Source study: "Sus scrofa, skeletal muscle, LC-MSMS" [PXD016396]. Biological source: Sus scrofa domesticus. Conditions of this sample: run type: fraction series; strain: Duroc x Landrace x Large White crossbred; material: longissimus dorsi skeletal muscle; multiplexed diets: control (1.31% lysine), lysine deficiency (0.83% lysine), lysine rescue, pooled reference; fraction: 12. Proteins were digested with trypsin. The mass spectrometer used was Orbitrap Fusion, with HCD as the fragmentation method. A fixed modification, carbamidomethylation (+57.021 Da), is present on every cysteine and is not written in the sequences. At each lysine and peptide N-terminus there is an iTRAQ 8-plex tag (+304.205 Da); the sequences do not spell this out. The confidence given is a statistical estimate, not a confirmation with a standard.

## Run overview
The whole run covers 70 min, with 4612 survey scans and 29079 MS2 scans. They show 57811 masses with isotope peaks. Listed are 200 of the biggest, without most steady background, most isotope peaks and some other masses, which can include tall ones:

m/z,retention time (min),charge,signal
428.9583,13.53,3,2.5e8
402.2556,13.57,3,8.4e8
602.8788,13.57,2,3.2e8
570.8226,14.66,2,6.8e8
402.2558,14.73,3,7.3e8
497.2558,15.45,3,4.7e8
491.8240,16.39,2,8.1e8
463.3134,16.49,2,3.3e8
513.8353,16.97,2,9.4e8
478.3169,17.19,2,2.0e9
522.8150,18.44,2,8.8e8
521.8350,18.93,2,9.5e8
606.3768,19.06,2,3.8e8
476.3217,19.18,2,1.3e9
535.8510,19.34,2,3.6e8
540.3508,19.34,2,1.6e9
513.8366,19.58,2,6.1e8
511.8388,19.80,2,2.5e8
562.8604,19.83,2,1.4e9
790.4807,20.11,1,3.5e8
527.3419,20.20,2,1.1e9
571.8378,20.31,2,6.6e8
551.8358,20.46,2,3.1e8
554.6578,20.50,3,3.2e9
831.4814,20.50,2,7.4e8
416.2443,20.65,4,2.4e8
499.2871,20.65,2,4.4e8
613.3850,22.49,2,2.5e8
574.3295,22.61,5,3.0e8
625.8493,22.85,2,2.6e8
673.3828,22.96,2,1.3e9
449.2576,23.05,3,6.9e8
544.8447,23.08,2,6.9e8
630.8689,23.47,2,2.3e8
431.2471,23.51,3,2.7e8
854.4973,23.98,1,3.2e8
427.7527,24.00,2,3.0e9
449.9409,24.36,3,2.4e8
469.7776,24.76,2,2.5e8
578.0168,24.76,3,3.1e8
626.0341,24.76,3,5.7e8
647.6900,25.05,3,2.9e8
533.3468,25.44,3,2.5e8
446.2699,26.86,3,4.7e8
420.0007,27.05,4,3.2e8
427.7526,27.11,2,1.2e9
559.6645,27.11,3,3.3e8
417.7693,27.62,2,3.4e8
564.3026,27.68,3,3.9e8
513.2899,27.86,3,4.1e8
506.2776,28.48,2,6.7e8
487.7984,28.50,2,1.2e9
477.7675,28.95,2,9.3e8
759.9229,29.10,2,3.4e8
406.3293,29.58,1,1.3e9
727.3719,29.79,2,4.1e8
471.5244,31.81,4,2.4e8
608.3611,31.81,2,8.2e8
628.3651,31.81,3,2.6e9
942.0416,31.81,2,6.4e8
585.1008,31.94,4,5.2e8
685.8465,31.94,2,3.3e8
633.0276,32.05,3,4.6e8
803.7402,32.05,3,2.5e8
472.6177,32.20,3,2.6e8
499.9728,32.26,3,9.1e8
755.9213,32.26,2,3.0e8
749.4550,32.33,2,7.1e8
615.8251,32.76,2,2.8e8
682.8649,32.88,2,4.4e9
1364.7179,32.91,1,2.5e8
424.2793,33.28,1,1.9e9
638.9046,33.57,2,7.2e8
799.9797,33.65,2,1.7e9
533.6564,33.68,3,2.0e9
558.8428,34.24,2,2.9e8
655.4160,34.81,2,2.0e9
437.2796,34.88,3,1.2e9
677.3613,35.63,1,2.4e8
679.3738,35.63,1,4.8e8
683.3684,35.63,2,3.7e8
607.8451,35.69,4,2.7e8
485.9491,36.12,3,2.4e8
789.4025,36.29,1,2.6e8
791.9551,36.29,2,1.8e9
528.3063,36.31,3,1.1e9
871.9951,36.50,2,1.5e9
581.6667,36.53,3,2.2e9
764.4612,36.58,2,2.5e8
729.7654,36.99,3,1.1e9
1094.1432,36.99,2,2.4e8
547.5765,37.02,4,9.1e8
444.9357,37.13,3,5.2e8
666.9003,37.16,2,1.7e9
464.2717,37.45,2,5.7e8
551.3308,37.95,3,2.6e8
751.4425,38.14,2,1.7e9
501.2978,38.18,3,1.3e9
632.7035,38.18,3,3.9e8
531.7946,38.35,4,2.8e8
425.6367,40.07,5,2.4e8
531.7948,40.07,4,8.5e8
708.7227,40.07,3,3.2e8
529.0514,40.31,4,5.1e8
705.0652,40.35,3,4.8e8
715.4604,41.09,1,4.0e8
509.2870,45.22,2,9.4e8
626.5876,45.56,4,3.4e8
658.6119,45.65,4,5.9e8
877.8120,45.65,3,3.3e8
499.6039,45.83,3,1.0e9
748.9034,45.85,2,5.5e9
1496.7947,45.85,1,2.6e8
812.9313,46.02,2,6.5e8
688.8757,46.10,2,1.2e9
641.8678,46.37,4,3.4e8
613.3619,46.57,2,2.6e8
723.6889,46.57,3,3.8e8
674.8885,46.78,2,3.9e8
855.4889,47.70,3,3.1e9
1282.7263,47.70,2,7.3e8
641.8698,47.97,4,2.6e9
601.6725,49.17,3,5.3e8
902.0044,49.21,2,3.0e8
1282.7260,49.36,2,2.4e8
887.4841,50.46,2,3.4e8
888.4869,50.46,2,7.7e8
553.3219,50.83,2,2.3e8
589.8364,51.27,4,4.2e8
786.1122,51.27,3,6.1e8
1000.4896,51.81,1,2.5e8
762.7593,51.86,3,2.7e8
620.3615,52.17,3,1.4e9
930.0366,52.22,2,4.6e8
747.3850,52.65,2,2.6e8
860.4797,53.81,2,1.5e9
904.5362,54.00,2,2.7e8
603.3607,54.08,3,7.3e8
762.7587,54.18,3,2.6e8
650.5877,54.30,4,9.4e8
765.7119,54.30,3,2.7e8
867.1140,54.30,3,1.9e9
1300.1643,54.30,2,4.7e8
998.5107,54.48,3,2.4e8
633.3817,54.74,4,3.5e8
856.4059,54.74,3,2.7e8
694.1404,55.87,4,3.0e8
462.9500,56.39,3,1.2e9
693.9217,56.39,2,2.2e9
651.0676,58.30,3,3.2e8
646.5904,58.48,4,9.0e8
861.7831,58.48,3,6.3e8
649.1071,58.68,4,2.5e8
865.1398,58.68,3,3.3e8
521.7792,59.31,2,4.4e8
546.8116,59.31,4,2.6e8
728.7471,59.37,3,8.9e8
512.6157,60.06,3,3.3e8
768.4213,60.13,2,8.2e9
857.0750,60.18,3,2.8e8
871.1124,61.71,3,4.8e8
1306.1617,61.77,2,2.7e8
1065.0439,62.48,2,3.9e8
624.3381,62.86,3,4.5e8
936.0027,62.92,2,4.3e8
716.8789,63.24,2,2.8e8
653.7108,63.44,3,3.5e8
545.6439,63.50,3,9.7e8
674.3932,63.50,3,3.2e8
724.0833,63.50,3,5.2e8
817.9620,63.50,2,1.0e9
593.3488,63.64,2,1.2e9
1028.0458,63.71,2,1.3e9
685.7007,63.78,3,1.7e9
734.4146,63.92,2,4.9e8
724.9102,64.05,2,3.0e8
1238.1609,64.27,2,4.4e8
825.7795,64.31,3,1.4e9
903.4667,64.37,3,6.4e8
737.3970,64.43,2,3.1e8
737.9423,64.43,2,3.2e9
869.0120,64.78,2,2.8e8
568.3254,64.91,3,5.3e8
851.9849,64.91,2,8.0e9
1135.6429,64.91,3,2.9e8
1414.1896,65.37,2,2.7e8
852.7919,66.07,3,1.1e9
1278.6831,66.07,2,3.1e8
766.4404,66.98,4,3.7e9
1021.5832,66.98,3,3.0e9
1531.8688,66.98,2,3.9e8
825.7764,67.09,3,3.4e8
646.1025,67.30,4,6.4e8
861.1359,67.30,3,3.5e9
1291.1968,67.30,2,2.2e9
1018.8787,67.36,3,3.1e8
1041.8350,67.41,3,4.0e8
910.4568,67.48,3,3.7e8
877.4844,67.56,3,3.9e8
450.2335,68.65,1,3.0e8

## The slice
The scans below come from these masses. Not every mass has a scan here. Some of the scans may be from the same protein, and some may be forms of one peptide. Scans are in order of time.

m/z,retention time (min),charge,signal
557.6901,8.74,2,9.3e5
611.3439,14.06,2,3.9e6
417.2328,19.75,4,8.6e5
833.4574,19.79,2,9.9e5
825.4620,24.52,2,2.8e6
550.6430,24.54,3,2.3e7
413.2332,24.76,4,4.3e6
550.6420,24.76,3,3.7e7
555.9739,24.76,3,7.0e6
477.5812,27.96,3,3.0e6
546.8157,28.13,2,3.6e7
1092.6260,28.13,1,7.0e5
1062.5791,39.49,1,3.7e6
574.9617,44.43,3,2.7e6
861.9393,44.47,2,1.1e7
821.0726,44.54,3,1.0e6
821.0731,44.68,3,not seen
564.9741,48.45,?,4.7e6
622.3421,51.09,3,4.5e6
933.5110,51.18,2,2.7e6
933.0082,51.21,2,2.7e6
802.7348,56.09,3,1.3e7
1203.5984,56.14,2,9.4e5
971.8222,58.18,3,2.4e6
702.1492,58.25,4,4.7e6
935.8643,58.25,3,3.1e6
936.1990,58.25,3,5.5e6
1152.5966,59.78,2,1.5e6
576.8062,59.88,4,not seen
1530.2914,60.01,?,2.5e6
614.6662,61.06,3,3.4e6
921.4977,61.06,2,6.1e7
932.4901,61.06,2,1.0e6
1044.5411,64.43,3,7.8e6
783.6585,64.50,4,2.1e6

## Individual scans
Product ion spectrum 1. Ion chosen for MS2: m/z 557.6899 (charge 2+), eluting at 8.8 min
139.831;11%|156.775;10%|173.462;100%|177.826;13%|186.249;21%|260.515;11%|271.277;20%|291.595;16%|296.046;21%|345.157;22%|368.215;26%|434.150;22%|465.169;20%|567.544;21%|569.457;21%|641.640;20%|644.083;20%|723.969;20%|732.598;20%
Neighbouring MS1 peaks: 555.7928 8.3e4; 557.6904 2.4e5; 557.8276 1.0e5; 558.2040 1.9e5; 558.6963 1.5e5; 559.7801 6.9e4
Matched peaks: nothing assigned
Best match: no confident match

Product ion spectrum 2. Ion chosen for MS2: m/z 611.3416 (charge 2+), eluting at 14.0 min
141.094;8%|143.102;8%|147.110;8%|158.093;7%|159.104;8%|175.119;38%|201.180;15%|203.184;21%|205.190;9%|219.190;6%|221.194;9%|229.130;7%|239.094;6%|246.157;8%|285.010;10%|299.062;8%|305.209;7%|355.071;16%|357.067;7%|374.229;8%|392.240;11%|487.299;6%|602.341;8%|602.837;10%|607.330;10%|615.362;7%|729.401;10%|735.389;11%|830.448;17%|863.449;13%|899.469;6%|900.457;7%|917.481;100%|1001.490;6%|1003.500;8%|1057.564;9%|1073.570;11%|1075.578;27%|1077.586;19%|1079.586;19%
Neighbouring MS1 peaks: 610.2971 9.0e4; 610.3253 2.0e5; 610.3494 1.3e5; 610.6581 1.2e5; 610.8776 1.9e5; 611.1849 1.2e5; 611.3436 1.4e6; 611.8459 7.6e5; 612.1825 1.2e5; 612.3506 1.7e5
Matched peaks: {"y1": 175.119, "y2": 246.157, "y4": 487.299, "y5": 615.362, "y6": 729.401, "y7": 830.448, "b1": 392.240, "b3": 607.330, "b4": 735.389, "b5": 863.449, "y1-NH3": 158.093, "y2-NH3": 229.130, "parent-H2O 2+": 602.341, "parent-NH3 2+": 602.837}
Best match: STNQQLAR
Match probability: 99%
Not ruled out: -
Source protein: Tripartite motif-containing protein 72 (MG53, A0A1W6R2B4)

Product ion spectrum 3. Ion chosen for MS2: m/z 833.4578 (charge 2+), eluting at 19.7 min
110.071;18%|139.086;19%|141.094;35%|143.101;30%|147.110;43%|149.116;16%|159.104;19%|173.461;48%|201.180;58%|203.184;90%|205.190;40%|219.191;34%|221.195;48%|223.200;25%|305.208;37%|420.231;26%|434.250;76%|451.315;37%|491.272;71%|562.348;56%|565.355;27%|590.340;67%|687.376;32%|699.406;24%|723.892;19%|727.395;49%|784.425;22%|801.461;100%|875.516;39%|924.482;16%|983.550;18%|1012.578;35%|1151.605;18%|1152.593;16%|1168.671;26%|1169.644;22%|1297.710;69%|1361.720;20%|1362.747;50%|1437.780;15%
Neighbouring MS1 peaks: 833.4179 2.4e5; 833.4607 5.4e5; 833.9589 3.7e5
Matched peaks: {"y1": 451.315, "y2": 565.355, "b1": 434.250, "b2": 491.272, "b3": 590.340, "b4": 727.395, "b5": 784.425, "y6-CH4SO": 875.516, "y7-CH4SO": 1012.578, "b9-CH4SO": 1151.605, "a3": 562.348, "a4": 699.406, "parent-CH4SO 2+": 801.461, "Imm-H": 110.071, "cleaved tag": 305.208}
Best match: EGVHGGM[Oxidation]INK
Match probability: 99%
Not ruled out: -
Source protein: Profilin (PFN1, F1RFY1)

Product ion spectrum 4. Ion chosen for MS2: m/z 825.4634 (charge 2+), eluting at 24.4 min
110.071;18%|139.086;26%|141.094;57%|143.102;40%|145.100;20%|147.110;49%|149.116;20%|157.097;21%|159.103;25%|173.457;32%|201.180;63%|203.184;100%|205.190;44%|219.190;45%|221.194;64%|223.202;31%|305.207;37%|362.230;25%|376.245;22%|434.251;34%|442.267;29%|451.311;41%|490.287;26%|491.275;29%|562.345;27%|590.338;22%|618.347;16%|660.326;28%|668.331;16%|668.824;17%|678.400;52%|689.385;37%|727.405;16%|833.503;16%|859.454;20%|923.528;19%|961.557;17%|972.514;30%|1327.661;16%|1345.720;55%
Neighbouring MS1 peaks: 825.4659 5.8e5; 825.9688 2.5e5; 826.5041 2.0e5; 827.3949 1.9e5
Relative to scan 3, the neutral mass is about 15.99 Da lighter. Recurring here: scan 3's b1, b2, b3, b4 and y1.
Matched peaks: {"y1": 451.311, "y6": 923.528, "b1": 434.251, "b2": 491.275, "b3": 590.338, "b4": 727.405, "a3": 562.345, "Imm-H": 110.071}
Best match: EGVHGGMINK
Match probability: 99%
Not ruled out: -
Source protein: Profilin (PFN1, F1RFY1)

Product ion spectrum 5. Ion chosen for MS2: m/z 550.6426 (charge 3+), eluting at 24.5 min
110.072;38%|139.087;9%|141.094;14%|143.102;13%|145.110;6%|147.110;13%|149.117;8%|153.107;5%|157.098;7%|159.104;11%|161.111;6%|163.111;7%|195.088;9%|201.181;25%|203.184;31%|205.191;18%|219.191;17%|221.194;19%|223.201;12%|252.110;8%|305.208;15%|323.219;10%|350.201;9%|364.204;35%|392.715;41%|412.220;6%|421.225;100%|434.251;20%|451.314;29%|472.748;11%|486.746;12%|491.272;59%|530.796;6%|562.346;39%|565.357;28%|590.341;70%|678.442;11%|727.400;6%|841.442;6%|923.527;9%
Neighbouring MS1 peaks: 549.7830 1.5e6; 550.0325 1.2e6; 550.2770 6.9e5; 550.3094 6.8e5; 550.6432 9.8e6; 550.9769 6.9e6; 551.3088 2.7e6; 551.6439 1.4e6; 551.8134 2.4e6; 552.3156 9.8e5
The same neutral mass as scan 4, in a different charge state and at about the same time. Shared peaks include that scan's b1, b2, b3, b4, y1 and y6.
Matched peaks: {"y1": 451.314, "y2": 565.357, "y3": 678.442, "y6": 923.527, "y7 2+": 530.796, "b1": 434.251, "b2": 491.272, "b3": 590.341, "b4": 727.400, "b4 2+": 364.204, "b5 2+": 392.715, "b6": 841.442, "b6 2+": 421.225, "b7 2+": 486.746, "b6-H2O 2+": 412.220, "a3": 562.346, "internal GV": 157.098, "internal HG": 195.088, "internal HGG": 252.110, "Imm-H": 110.072}
Best match: EGVHGGMINK
Match probability: 99%
Not ruled out: -
Source protein: Profilin (PFN1, F1RFY1)

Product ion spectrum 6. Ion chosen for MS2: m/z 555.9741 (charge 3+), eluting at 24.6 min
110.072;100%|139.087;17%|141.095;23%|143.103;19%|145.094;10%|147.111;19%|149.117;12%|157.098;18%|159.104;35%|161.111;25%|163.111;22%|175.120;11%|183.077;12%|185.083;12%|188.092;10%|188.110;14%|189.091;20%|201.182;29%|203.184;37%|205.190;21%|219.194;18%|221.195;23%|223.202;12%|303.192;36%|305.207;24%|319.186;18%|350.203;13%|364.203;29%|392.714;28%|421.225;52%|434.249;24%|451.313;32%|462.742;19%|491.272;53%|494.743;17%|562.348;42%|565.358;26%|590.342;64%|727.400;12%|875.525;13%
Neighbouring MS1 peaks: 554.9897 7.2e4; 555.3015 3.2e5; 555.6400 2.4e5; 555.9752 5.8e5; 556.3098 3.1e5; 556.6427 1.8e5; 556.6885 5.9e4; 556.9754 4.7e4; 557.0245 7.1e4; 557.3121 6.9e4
Same neutral mass as scan 3, at another charge, but 5 min later. Shared peaks include that scan's b1, b2, b3, b4, y1 and y2.
Matched peaks: {"y1": 451.313, "y2": 565.358, "b1": 434.249, "b2": 491.272, "b3": 590.342, "b4": 727.400, "b4 2+": 364.203, "b5 2+": 392.714, "b6 2+": 421.225, "b7 2+": 494.743, "y6-CH4SO": 875.525, "a3": 562.348, "internal GV": 157.098, "Imm-H": 110.072}
Best match: EGVHGGM[Oxidation]INK
Match probability: 99%
Not ruled out: -
Source protein: Profilin (PFN1, F1RFY1)

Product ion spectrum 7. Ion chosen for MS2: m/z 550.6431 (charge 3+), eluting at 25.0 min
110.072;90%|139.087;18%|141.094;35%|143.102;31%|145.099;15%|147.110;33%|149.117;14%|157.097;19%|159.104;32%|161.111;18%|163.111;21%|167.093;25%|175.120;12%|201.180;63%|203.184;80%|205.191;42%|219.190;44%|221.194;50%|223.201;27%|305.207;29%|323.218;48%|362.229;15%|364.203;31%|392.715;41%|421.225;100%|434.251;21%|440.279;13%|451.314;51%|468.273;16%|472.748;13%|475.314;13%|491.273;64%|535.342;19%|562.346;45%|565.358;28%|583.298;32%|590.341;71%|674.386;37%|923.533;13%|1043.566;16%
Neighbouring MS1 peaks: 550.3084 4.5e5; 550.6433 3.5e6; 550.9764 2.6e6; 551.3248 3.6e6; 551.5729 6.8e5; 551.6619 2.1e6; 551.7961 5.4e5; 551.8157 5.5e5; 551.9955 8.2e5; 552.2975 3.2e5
Same precursor as scan 5 and at about the same time. Recurring here: that scan's b1, b2, b3, b4 2+, b5 2+, b6 2+, y1 and y2.
Matched peaks: {"y1": 451.314, "y2": 565.358, "b1": 434.251, "b2": 491.273, "b3": 590.341, "b4 2+": 364.203, "b5 2+": 392.715, "b6 2+": 421.225, "a3": 562.346, "internal GV": 157.097, "Imm-H": 110.072}
Best match: EGVHGGMINK
Match probability: 99%
Not ruled out: -
Source protein: Profilin (PFN1, F1RFY1)

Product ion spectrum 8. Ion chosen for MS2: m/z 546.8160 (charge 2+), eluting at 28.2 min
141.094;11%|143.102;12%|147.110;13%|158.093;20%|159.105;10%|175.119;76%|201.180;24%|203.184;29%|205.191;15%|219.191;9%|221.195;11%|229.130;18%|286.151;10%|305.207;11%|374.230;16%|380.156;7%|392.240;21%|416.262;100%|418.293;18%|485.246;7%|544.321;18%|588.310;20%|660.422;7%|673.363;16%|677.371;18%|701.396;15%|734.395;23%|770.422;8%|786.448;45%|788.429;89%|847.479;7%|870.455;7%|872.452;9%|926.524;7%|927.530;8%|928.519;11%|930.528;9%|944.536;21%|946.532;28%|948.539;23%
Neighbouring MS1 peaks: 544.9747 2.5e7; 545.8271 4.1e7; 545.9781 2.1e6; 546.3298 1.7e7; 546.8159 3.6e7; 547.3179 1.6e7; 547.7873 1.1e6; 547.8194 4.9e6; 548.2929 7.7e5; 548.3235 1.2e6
Matched peaks: {"y1": 175.119, "y4": 416.262, "y6": 588.310, "y7": 701.396, "b1": 392.240, "b4": 677.371, "b6": 847.479, "y1-NH3": 158.093, "y2-NH3": 229.130, "y3-NH3": 286.151}
Best match: SIGDLGAR
Match probability: 99%
Not ruled out: -
Source protein: Methylthioribose-1-phosphate isomerase (MRI1, A0A8D1Q6A0)

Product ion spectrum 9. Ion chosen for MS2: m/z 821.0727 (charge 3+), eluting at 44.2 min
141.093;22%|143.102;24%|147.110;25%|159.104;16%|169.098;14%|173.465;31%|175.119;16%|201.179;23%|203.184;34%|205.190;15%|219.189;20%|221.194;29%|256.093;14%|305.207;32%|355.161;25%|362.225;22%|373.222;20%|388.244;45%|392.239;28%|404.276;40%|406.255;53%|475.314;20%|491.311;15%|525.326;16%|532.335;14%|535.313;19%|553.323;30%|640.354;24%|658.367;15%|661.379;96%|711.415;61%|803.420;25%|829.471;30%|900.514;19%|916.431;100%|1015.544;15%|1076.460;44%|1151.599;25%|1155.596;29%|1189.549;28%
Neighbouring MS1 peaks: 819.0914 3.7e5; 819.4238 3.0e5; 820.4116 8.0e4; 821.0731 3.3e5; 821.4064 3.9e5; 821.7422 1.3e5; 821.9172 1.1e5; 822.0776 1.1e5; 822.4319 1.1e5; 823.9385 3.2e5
Matched peaks: {"y1": 175.119, "y3": 373.222, "y8": 916.431, "y9": 1076.460, "y10": 1189.549, "b1": 404.276, "b2": 475.314, "b3": 532.335, "b4": 661.379, "b6": 829.471, "b7": 900.514, "b8": 1015.544, "b10-H2O": 1155.596, "internal PA": 169.098, "internal AGEP": 355.161}
Best match: VAGEPAADGTVLCPSCQAPTR
Match probability: 99%
Not ruled out: -
Source protein: Tripartite motif-containing protein 72 (MG53, A0A1W6R2B4)

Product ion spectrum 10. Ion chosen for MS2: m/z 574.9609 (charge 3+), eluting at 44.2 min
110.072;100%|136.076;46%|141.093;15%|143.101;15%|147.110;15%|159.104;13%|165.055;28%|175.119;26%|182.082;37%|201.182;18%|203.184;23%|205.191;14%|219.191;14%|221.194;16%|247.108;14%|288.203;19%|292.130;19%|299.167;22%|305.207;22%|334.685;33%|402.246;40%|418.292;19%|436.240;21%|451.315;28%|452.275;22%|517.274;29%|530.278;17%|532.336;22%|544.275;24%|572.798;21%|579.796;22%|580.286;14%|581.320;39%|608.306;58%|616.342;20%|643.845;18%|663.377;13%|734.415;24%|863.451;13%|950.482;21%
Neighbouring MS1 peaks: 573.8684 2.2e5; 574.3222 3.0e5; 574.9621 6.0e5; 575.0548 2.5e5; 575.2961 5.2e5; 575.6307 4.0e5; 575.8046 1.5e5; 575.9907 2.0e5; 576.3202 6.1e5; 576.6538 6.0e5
Matched peaks: {"y1": 182.082, "b1": 452.275, "b2": 581.320, "b5": 863.451, "b6": 950.482, "b7 2+": 544.275, "b8 2+": 579.796, "b9 2+": 608.306, "y2-H2O": 292.130, "Imm-H": 110.072, "Imm-Y": 136.076}
Best match: FEPGQSHAGVVQY
Match probability: 99%
Not ruled out: -
Source protein: Collagen alpha-1(VI) chain (A0A480QX91)

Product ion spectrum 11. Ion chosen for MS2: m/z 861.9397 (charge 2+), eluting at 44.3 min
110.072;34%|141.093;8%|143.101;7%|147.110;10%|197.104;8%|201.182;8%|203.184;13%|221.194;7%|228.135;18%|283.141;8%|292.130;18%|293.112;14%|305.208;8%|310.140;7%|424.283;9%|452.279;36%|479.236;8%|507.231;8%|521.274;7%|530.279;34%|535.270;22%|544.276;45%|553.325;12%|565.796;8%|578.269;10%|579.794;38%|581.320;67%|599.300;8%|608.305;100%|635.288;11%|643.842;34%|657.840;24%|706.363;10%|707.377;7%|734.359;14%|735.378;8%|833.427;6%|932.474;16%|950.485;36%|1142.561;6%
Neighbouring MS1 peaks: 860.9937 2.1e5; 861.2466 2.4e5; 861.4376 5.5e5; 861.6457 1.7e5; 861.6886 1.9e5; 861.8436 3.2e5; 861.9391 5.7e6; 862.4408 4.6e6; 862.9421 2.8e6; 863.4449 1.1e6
The same neutral mass as scan 10, at another charge and at about the same time. Recurring here: that scan's b1, b2, b6, b7 2+, b8 2+ and b9 2+.
Matched peaks: {"y2": 310.140, "y11": 1142.561, "b1": 452.279, "b2": 581.320, "b6": 950.485, "b7 2+": 544.276, "b8 2+": 579.794, "b9 2+": 608.305, "b10 2+": 657.840, "b11 2+": 707.377, "y2-H2O": 292.130, "y2-NH3": 293.112, "b6-H2O": 932.474, "b7-H2O 2+": 535.270, "b9-H2O 2+": 599.300, "a1": 424.283, "a2": 553.325, "internal VQ": 228.135, "internal PGQ": 283.141, "internal PGQSH": 507.231, "internal PGQSHA": 578.269, "Imm-H": 110.072}
Best match: FEPGQSHAGVVQY
Match probability: 99%
Not ruled out: -
Source protein: Collagen alpha-1(VI) chain (A0A480QX91)

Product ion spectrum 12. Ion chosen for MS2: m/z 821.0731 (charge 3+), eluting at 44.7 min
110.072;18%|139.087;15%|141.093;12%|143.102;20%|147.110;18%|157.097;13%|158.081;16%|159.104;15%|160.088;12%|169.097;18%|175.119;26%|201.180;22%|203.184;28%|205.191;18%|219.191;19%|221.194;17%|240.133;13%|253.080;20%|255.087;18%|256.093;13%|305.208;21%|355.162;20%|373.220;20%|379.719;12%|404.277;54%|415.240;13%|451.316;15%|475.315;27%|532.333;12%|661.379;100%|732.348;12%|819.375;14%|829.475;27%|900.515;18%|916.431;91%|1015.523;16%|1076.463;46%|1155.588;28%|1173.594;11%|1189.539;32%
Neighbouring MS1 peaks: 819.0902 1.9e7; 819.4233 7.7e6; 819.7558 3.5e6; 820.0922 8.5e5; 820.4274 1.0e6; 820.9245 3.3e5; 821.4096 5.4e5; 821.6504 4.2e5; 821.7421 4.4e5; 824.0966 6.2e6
Same precursor as scan 9 and at about the same time. Recurring here: that scan's b6, b7, b8, y1, y3, y8, y9 and y10.
Matched peaks: {"y1": 175.119, "y3": 373.220, "y6": 732.348, "y7": 819.375, "y8": 916.431, "y9": 1076.463, "y10": 1189.539, "b1": 404.277, "b2": 475.315, "b3": 532.333, "b4": 661.379, "b6": 829.475, "b7": 900.515, "b8": 1015.523, "b10": 1173.594, "b10-H2O": 1155.588, "internal PA": 169.097, "internal PAA": 240.133, "internal AGEP": 355.162}
Best match: VAGEPAADGTVLCPSCQAPTR
Match probability: 99%
Not ruled out: -
Source protein: Tripartite motif-containing protein 72 (MG53, A0A1W6R2B4)

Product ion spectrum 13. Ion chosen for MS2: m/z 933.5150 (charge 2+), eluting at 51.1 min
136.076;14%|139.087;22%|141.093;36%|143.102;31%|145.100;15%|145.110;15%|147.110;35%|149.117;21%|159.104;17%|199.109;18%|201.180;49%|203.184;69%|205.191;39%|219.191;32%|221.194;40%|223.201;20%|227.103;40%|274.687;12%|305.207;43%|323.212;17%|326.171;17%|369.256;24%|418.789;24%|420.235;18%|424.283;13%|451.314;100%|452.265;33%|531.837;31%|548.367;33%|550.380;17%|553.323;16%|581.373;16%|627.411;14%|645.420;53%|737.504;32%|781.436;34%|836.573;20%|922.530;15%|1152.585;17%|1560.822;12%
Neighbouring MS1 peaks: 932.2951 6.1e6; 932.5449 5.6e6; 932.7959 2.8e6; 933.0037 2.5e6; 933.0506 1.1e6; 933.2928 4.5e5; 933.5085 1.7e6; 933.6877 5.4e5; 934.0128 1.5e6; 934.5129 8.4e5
Matched peaks: {"y1": 451.314, "y2": 550.380, "b2": 553.323, "b4": 781.436, "b7": 1152.585, "a1": 424.283, "Imm-Y": 136.076, "cleaved tag": 305.207}
Best match: FTLDEQNYVK picked at isotope +1
Match probability: 99%
Not ruled out: -
Source protein: Acireductone dioxygenase (RNASEH1, A0A8D1NY87)

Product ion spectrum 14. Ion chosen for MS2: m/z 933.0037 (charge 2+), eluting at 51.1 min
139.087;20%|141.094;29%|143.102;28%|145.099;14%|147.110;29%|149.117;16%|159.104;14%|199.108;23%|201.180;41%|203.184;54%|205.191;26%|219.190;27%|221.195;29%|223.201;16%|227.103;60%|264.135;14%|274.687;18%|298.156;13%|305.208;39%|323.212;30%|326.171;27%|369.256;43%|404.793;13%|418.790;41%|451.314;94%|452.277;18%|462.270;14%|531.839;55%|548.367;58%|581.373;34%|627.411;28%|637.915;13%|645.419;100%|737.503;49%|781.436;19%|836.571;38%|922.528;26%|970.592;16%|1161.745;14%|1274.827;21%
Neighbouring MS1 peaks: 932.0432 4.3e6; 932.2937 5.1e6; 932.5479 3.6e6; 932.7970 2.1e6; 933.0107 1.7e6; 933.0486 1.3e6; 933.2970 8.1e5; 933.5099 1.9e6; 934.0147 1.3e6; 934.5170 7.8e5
Matched peaks: {"y1": 451.314, "b1": 452.277, "b4": 781.436}
Best match: FTLDEQNYVK
Match probability: 90%
Not ruled out: -
Source protein: Acireductone dioxygenase (RNASEH1, A0A8D1NY87)

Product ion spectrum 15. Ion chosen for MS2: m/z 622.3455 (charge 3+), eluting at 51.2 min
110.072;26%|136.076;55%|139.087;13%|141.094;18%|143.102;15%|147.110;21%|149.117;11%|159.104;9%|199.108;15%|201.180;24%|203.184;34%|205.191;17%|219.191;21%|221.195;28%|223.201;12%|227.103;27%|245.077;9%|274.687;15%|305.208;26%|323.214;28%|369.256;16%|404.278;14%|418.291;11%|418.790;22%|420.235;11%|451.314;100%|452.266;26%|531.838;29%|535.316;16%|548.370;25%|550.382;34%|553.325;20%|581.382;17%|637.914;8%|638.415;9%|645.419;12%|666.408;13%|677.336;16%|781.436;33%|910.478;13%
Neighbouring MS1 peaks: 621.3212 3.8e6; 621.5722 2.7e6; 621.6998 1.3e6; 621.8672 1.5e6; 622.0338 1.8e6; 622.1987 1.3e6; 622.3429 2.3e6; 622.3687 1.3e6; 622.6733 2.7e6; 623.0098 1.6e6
Matched peaks: {"y1": 451.314, "y2": 550.382, "b2": 553.325, "b3": 666.408, "b4": 781.436, "b5": 910.478, "b2-H2O": 535.316, "a3": 638.415, "Imm-Y": 136.076}
Best match: FTLDEQNYVK
Match probability: 99%
Not ruled out: -
Source protein: Acireductone dioxygenase (RNASEH1, A0A8D1NY87)

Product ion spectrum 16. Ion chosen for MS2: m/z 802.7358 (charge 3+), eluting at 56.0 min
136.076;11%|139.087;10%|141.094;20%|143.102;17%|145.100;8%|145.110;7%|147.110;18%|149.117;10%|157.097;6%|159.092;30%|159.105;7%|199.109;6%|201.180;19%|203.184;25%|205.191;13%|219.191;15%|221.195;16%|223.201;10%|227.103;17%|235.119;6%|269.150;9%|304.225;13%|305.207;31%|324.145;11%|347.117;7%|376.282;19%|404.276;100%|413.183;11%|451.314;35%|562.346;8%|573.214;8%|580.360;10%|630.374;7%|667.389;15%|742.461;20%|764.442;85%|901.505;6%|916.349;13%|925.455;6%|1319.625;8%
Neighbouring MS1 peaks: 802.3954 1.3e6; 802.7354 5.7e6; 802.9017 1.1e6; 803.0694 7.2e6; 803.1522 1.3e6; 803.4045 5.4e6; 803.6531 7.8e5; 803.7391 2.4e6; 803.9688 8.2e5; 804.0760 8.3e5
Matched peaks: {"y1": 451.314, "y2": 580.360, "y3": 667.389, "y4": 764.442, "y5": 901.505, "b1": 404.276, "b3": 630.374, "b8": 1319.625, "y2-H2O": 562.346, "a1": 376.282, "internal PE-CO": 199.109, "internal PE": 227.103, "internal HP": 235.119, "internal WH": 324.145, "internal WC": 347.117, "internal PEW": 413.183, "internal PEWC": 573.214, "Imm-W": 159.092}
Best match: VPEWCLDDWHPSEK
Match probability: 99%
Not ruled out: -
Source protein: NADH dehydrogenase [ubiquinone] 1 beta subcomplex subunit 9 (A0A8D1V2C8)

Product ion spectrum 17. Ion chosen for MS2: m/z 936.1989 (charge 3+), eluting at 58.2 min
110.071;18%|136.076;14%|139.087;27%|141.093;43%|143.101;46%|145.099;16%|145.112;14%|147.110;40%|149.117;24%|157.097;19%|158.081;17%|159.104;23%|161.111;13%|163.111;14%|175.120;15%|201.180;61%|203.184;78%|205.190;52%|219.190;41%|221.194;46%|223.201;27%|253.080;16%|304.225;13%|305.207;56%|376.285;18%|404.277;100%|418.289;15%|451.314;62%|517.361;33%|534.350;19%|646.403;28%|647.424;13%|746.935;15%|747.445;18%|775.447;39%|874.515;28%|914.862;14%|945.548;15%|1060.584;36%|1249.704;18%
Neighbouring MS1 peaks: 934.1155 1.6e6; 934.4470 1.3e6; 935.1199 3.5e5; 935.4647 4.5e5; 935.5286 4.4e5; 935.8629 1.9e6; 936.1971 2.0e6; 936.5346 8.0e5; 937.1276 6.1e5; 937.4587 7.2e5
Matched peaks: {"y1": 451.314, "b1": 404.277, "b2": 517.361, "b3": 646.403, "b4": 775.447, "b5": 874.515, "b6": 945.548, "b7": 1060.584, "b8 2+": 746.935, "y2-CH4SO": 534.350, "y8-CH4SO": 1249.704, "a1": 376.285, "a4": 747.445}
Best match: VLEEVADKPQTEFLM[Oxidation]K picked at isotope +1
Match probability: 85%
Not ruled out: VLEEVADKP[Oxidation]QTEFLMK picked at isotope +1, probability 15%
The fragments leave the site open.
Source protein: Tripartite motif-containing protein 72 (MG53, A0A1W6R2B4)

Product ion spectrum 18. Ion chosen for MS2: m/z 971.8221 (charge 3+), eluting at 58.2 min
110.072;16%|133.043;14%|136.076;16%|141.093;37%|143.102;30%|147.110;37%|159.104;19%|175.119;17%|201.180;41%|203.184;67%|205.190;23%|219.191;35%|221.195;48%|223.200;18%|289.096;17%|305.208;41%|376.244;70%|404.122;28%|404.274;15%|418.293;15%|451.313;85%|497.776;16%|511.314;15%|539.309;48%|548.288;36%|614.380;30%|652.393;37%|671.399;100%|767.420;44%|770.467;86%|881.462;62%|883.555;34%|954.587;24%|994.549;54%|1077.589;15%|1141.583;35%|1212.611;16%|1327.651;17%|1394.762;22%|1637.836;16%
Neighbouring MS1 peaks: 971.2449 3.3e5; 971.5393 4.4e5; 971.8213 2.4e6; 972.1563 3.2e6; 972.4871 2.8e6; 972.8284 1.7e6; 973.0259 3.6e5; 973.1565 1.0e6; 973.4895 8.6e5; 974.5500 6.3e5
Matched peaks: {"y1": 451.313, "y2": 614.380, "y3": 671.399, "y4": 770.467, "y5": 883.555, "y6": 954.587, "b1": 376.244, "b2": 539.309, "b3": 652.393, "b4": 767.420, "b5": 881.462, "b6": 994.549, "b7": 1141.583, "b8": 1212.611, "b9": 1327.651, "b7-CH4SO": 1077.589, "a2": 511.314, "internal CQ": 289.096, "internal CQD": 404.122, "Imm-C(cam)": 133.043, "Imm-Y": 136.076}
Best match: AYIDNLM[Oxidation]ADGTCQDAAIVGYK
Match probability: 99%
Not ruled out: -
Source protein: Profilin (PFN1, F1RFY1)

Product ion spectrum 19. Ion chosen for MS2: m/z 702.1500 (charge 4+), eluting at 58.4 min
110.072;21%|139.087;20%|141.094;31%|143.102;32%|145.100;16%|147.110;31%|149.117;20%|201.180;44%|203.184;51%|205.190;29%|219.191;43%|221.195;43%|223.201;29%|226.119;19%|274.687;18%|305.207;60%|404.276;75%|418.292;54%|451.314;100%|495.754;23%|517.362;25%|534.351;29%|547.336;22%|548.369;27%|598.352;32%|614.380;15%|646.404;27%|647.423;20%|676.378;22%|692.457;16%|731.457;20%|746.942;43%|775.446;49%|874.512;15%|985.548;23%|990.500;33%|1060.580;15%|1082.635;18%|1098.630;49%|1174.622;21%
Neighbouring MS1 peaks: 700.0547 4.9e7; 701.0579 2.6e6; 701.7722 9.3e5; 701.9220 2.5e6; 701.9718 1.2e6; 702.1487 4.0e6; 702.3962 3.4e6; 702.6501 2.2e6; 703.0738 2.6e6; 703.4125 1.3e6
Matched peaks: {"y1": 451.314, "y2": 598.352, "b1": 404.276, "b2": 517.362, "b3": 646.404, "b4": 775.446, "b5": 874.512, "b7": 1060.580, "b8 2+": 746.942, "y2-CH4SO": 534.351}
Best match: VLEEVADKPQTEFLM[Oxidation]K
Match probability: 99%
Not ruled out: -
Source protein: Tripartite motif-containing protein 72 (MG53, A0A1W6R2B4)

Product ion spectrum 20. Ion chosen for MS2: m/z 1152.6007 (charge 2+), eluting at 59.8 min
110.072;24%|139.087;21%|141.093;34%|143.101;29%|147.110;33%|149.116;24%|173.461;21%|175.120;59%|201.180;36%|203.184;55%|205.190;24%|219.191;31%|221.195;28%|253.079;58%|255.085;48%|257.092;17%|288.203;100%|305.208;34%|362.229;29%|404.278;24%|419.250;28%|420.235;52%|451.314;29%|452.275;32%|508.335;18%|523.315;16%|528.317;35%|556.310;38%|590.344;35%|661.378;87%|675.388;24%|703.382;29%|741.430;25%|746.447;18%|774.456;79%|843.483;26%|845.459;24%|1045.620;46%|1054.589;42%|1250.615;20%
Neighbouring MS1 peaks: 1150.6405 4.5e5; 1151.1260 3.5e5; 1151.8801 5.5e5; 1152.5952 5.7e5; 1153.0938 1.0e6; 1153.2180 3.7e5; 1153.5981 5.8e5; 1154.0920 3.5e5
Matched peaks: {"y1": 175.120, "y2": 288.203, "y9": 1054.589, "b1": 362.229, "b2": 419.250, "b3": 556.310, "b4": 703.382, "b6": 845.459, "b9": 1250.615, "a3": 528.317, "a4": 675.388, "Imm-H": 110.072}
Best match: GGHFAAFEEPELLAQDIR
Match probability: 90%
Not ruled out: -
Source protein: Epoxide hydrolase 1 (EPHX1, P79381)

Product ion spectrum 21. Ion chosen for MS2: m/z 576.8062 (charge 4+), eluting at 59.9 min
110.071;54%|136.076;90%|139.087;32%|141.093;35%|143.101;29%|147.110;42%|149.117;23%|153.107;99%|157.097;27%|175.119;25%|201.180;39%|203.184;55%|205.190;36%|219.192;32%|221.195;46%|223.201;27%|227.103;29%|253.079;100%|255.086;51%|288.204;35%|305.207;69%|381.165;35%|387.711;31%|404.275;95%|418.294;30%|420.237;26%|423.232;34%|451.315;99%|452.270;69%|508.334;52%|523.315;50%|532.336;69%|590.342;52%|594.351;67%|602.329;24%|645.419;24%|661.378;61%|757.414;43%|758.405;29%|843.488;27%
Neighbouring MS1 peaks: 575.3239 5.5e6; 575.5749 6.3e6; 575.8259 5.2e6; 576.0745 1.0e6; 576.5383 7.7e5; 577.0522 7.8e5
Matched peaks: {"y1": 175.119, "y2": 288.204, "y5": 602.329, "b5 2+": 387.711, "b6 2+": 423.232, "Imm-H": 110.071}
Best match: GGHFAAFEEPELLAQDIR
Match probability: 75%
Not ruled out: -
Source protein: Epoxide hydrolase 1 (EPHX1, P79381), if the peptide is right

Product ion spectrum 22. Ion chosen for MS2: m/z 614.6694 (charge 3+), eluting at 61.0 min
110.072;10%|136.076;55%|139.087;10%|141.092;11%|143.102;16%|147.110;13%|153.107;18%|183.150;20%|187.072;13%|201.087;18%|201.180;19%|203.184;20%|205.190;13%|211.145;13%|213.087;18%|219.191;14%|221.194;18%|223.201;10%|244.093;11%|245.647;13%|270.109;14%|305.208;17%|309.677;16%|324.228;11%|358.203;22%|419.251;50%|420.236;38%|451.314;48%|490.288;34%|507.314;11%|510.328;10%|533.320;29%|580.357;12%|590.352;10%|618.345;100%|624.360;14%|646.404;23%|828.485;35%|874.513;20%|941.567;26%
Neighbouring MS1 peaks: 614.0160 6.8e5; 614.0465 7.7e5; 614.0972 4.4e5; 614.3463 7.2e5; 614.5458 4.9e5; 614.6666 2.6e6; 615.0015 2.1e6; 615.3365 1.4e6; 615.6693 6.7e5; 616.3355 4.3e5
Matched peaks: {"b1": 419.251, "b2": 490.288, "b3": 618.345, "b5": 828.485, "b6": 941.567, "y2-H2O": 201.087, "a3": 590.352, "internal GGE": 244.093, "cleaved tag": 305.208}
Best match: NAQPLLLVGPDSGGEA
Match probability: 90%
Not ruled out: -
Source protein: Tripartite motif-containing protein 72 (MG53, A0A1W6R2B4)

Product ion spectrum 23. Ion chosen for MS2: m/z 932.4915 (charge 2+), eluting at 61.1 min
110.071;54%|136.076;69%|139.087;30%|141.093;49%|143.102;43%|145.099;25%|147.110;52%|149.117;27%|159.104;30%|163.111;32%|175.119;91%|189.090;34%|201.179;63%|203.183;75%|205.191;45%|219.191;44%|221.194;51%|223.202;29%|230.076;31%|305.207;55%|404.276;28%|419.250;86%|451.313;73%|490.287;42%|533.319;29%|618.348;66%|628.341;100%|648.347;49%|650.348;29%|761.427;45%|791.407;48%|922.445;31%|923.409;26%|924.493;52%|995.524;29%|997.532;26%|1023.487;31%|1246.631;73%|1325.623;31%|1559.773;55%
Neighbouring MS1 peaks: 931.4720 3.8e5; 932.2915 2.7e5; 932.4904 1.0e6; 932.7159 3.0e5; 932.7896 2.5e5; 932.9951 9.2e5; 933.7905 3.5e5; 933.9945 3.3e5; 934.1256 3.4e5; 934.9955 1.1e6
Matched peaks: nothing assigned
Best match: unknown

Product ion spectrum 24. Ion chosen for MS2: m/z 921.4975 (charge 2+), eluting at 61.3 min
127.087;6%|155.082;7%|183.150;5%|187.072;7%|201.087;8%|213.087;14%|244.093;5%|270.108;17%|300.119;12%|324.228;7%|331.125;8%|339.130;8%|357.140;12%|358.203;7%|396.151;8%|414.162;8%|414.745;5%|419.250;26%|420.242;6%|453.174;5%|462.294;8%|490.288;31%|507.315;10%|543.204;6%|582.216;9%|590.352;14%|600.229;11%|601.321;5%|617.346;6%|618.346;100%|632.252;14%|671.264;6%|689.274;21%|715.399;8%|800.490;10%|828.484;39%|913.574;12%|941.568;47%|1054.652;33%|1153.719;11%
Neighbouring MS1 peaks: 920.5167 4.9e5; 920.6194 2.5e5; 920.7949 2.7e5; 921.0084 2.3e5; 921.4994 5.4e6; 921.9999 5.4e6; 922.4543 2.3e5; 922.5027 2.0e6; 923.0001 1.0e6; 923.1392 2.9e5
The same neutral mass as scan 22, in a different charge state and at about the same time. Shared peaks include that scan's b1, b2, b3, b5 and b6.
Matched peaks: {"y7": 632.252, "y8": 689.274, "b1": 419.250, "b2": 490.288, "b3": 618.346, "b4": 715.399, "b5": 828.484, "b6": 941.568, "b7": 1054.652, "b8": 1153.719, "y2-H2O": 201.087, "y8-H2O": 671.264, "b3-NH3": 601.321, "a2": 462.294, "a3": 590.352, "a5": 800.490, "a6": 913.574, "internal GP-CO": 127.087, "internal GP": 155.082, "internal GE": 187.072, "internal PD": 213.087, "internal GGE": 244.093, "internal GPD": 270.108, "internal PDS": 300.119, "internal PLL": 324.228, "internal SGGE": 331.125, "internal GPDS": 357.140, "internal PDSGG": 414.162, "internal PDSGGE": 543.204}
Best match: NAQPLLLVGPDSGGEA
Match probability: 99%
Not ruled out: -
Source protein: Tripartite motif-containing protein 72 (MG53, A0A1W6R2B4)

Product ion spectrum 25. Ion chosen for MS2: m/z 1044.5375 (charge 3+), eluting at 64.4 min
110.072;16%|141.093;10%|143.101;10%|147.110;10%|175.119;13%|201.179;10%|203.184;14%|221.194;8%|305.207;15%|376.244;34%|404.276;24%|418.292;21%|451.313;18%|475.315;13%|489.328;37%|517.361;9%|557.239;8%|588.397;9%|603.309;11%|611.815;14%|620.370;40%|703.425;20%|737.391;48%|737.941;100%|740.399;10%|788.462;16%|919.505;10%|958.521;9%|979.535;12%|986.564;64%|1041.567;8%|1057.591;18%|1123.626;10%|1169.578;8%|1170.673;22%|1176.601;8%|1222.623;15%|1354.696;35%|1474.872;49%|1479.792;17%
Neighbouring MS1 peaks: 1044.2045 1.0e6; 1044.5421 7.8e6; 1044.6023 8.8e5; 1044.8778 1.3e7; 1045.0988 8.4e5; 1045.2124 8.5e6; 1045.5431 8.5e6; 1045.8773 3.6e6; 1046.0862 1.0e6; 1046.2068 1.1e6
Matched peaks: {"y1": 175.119, "y10": 986.564, "y11": 1123.626, "y15": 1479.792, "y15 2+": 740.399, "b1": 376.244, "b2": 489.328, "b3": 620.370, "b5": 788.462, "b6": 919.505, "b8": 1176.601, "internal PAMQE": 557.239, "Imm-H": 110.072}
Best match: ALMPAMQELTFDPSTAHPSLVLSASGR
Match probability: 90%
Not ruled out: -
Source protein: Tripartite motif-containing protein 72 (MG53, A0A1W6R2B4)

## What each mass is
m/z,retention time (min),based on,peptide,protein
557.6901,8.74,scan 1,no label,-
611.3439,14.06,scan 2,STNQQLAR,MG53
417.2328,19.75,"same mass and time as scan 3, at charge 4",EGVHGGM[Oxidation]INK,PFN1
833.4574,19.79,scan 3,EGVHGGM[Oxidation]INK,PFN1
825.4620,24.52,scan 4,EGVHGGMINK,PFN1
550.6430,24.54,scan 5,EGVHGGMINK,PFN1
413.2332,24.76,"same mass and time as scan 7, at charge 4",EGVHGGMINK,PFN1
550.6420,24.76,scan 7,EGVHGGMINK,PFN1
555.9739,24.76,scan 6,EGVHGGM[Oxidation]INK,PFN1
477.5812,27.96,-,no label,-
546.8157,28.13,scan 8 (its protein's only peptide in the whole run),SIGDLGAR,MRI1 (rests on one peptide)
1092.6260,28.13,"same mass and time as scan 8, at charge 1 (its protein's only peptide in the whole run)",SIGDLGAR,MRI1 (rests on one peptide)
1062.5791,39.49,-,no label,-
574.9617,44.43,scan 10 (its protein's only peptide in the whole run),FEPGQSHAGVVQY,Collagen alpha-1(VI) chain (A0A480QX91) (rests on one peptide)
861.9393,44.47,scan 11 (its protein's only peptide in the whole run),FEPGQSHAGVVQY,Collagen alpha-1(VI) chain (A0A480QX91) (rests on one peptide)
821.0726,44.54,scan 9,VAGEPAADGTVLCPSCQAPTR,MG53
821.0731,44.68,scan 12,VAGEPAADGTVLCPSCQAPTR,MG53
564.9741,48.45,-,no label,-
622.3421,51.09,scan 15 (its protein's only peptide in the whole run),FTLDEQNYVK,RNASEH1 (rests on one peptide)
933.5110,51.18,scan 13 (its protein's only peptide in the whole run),FTLDEQNYVK picked at isotope +1,RNASEH1 (rests on one peptide)
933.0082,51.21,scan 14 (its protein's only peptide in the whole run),FTLDEQNYVK,RNASEH1 (rests on one peptide)
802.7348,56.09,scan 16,VPEWCLDDWHPSEK,NADH dehydrogenase [ubiquinone] 1 beta subcomplex subunit 9 (A0A8D1V2C8)
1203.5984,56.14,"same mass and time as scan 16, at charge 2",VPEWCLDDWHPSEK,NADH dehydrogenase [ubiquinone] 1 beta subcomplex subunit 9 (A0A8D1V2C8)
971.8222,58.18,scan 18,AYIDNLM[Oxidation]ADGTCQDAAIVGYK,PFN1
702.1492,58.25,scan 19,VLEEVADKPQTEFLM[Oxidation]K,MG53
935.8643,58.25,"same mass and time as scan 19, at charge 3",VLEEVADKPQTEFLM[Oxidation]K,MG53
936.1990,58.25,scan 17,VLEEVADKPQTEFLM[Oxidation]K picked at isotope +1 (site uncertain),MG53
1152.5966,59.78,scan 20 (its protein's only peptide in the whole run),GGHFAAFEEPELLAQDIR,EPHX1 (rests on one peptide)
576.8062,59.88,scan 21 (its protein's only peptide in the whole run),GGHFAAFEEPELLAQDIR (uncertain),"EPHX1, if the peptide is right (rests on one peptide)"
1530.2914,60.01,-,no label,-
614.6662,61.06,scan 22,NAQPLLLVGPDSGGEA,MG53
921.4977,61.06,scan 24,NAQPLLLVGPDSGGEA,MG53
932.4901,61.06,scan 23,no label,-
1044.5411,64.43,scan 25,ALMPAMQELTFDPSTAHPSLVLSASGR,MG53
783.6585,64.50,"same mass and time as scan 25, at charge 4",ALMPAMQELTFDPSTAHPSLVLSASGR,MG53

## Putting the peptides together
- Scans 2, 9, 12, 17, 19, 22, 24 and 25: 5 peptides of Tripartite motif-containing protein 72 (MG53, A0A1W6R2B4). These scans cover residues 41-61, 66-73, 225-240, 283-309 and 463-478 of its 478 residues.
- Scans 3, 4, 5, 6, 7 and 18: 2 peptides of Profilin (PFN1, F1RFY1). These scans cover residues 89-109 and 200-209 of its 223 residues.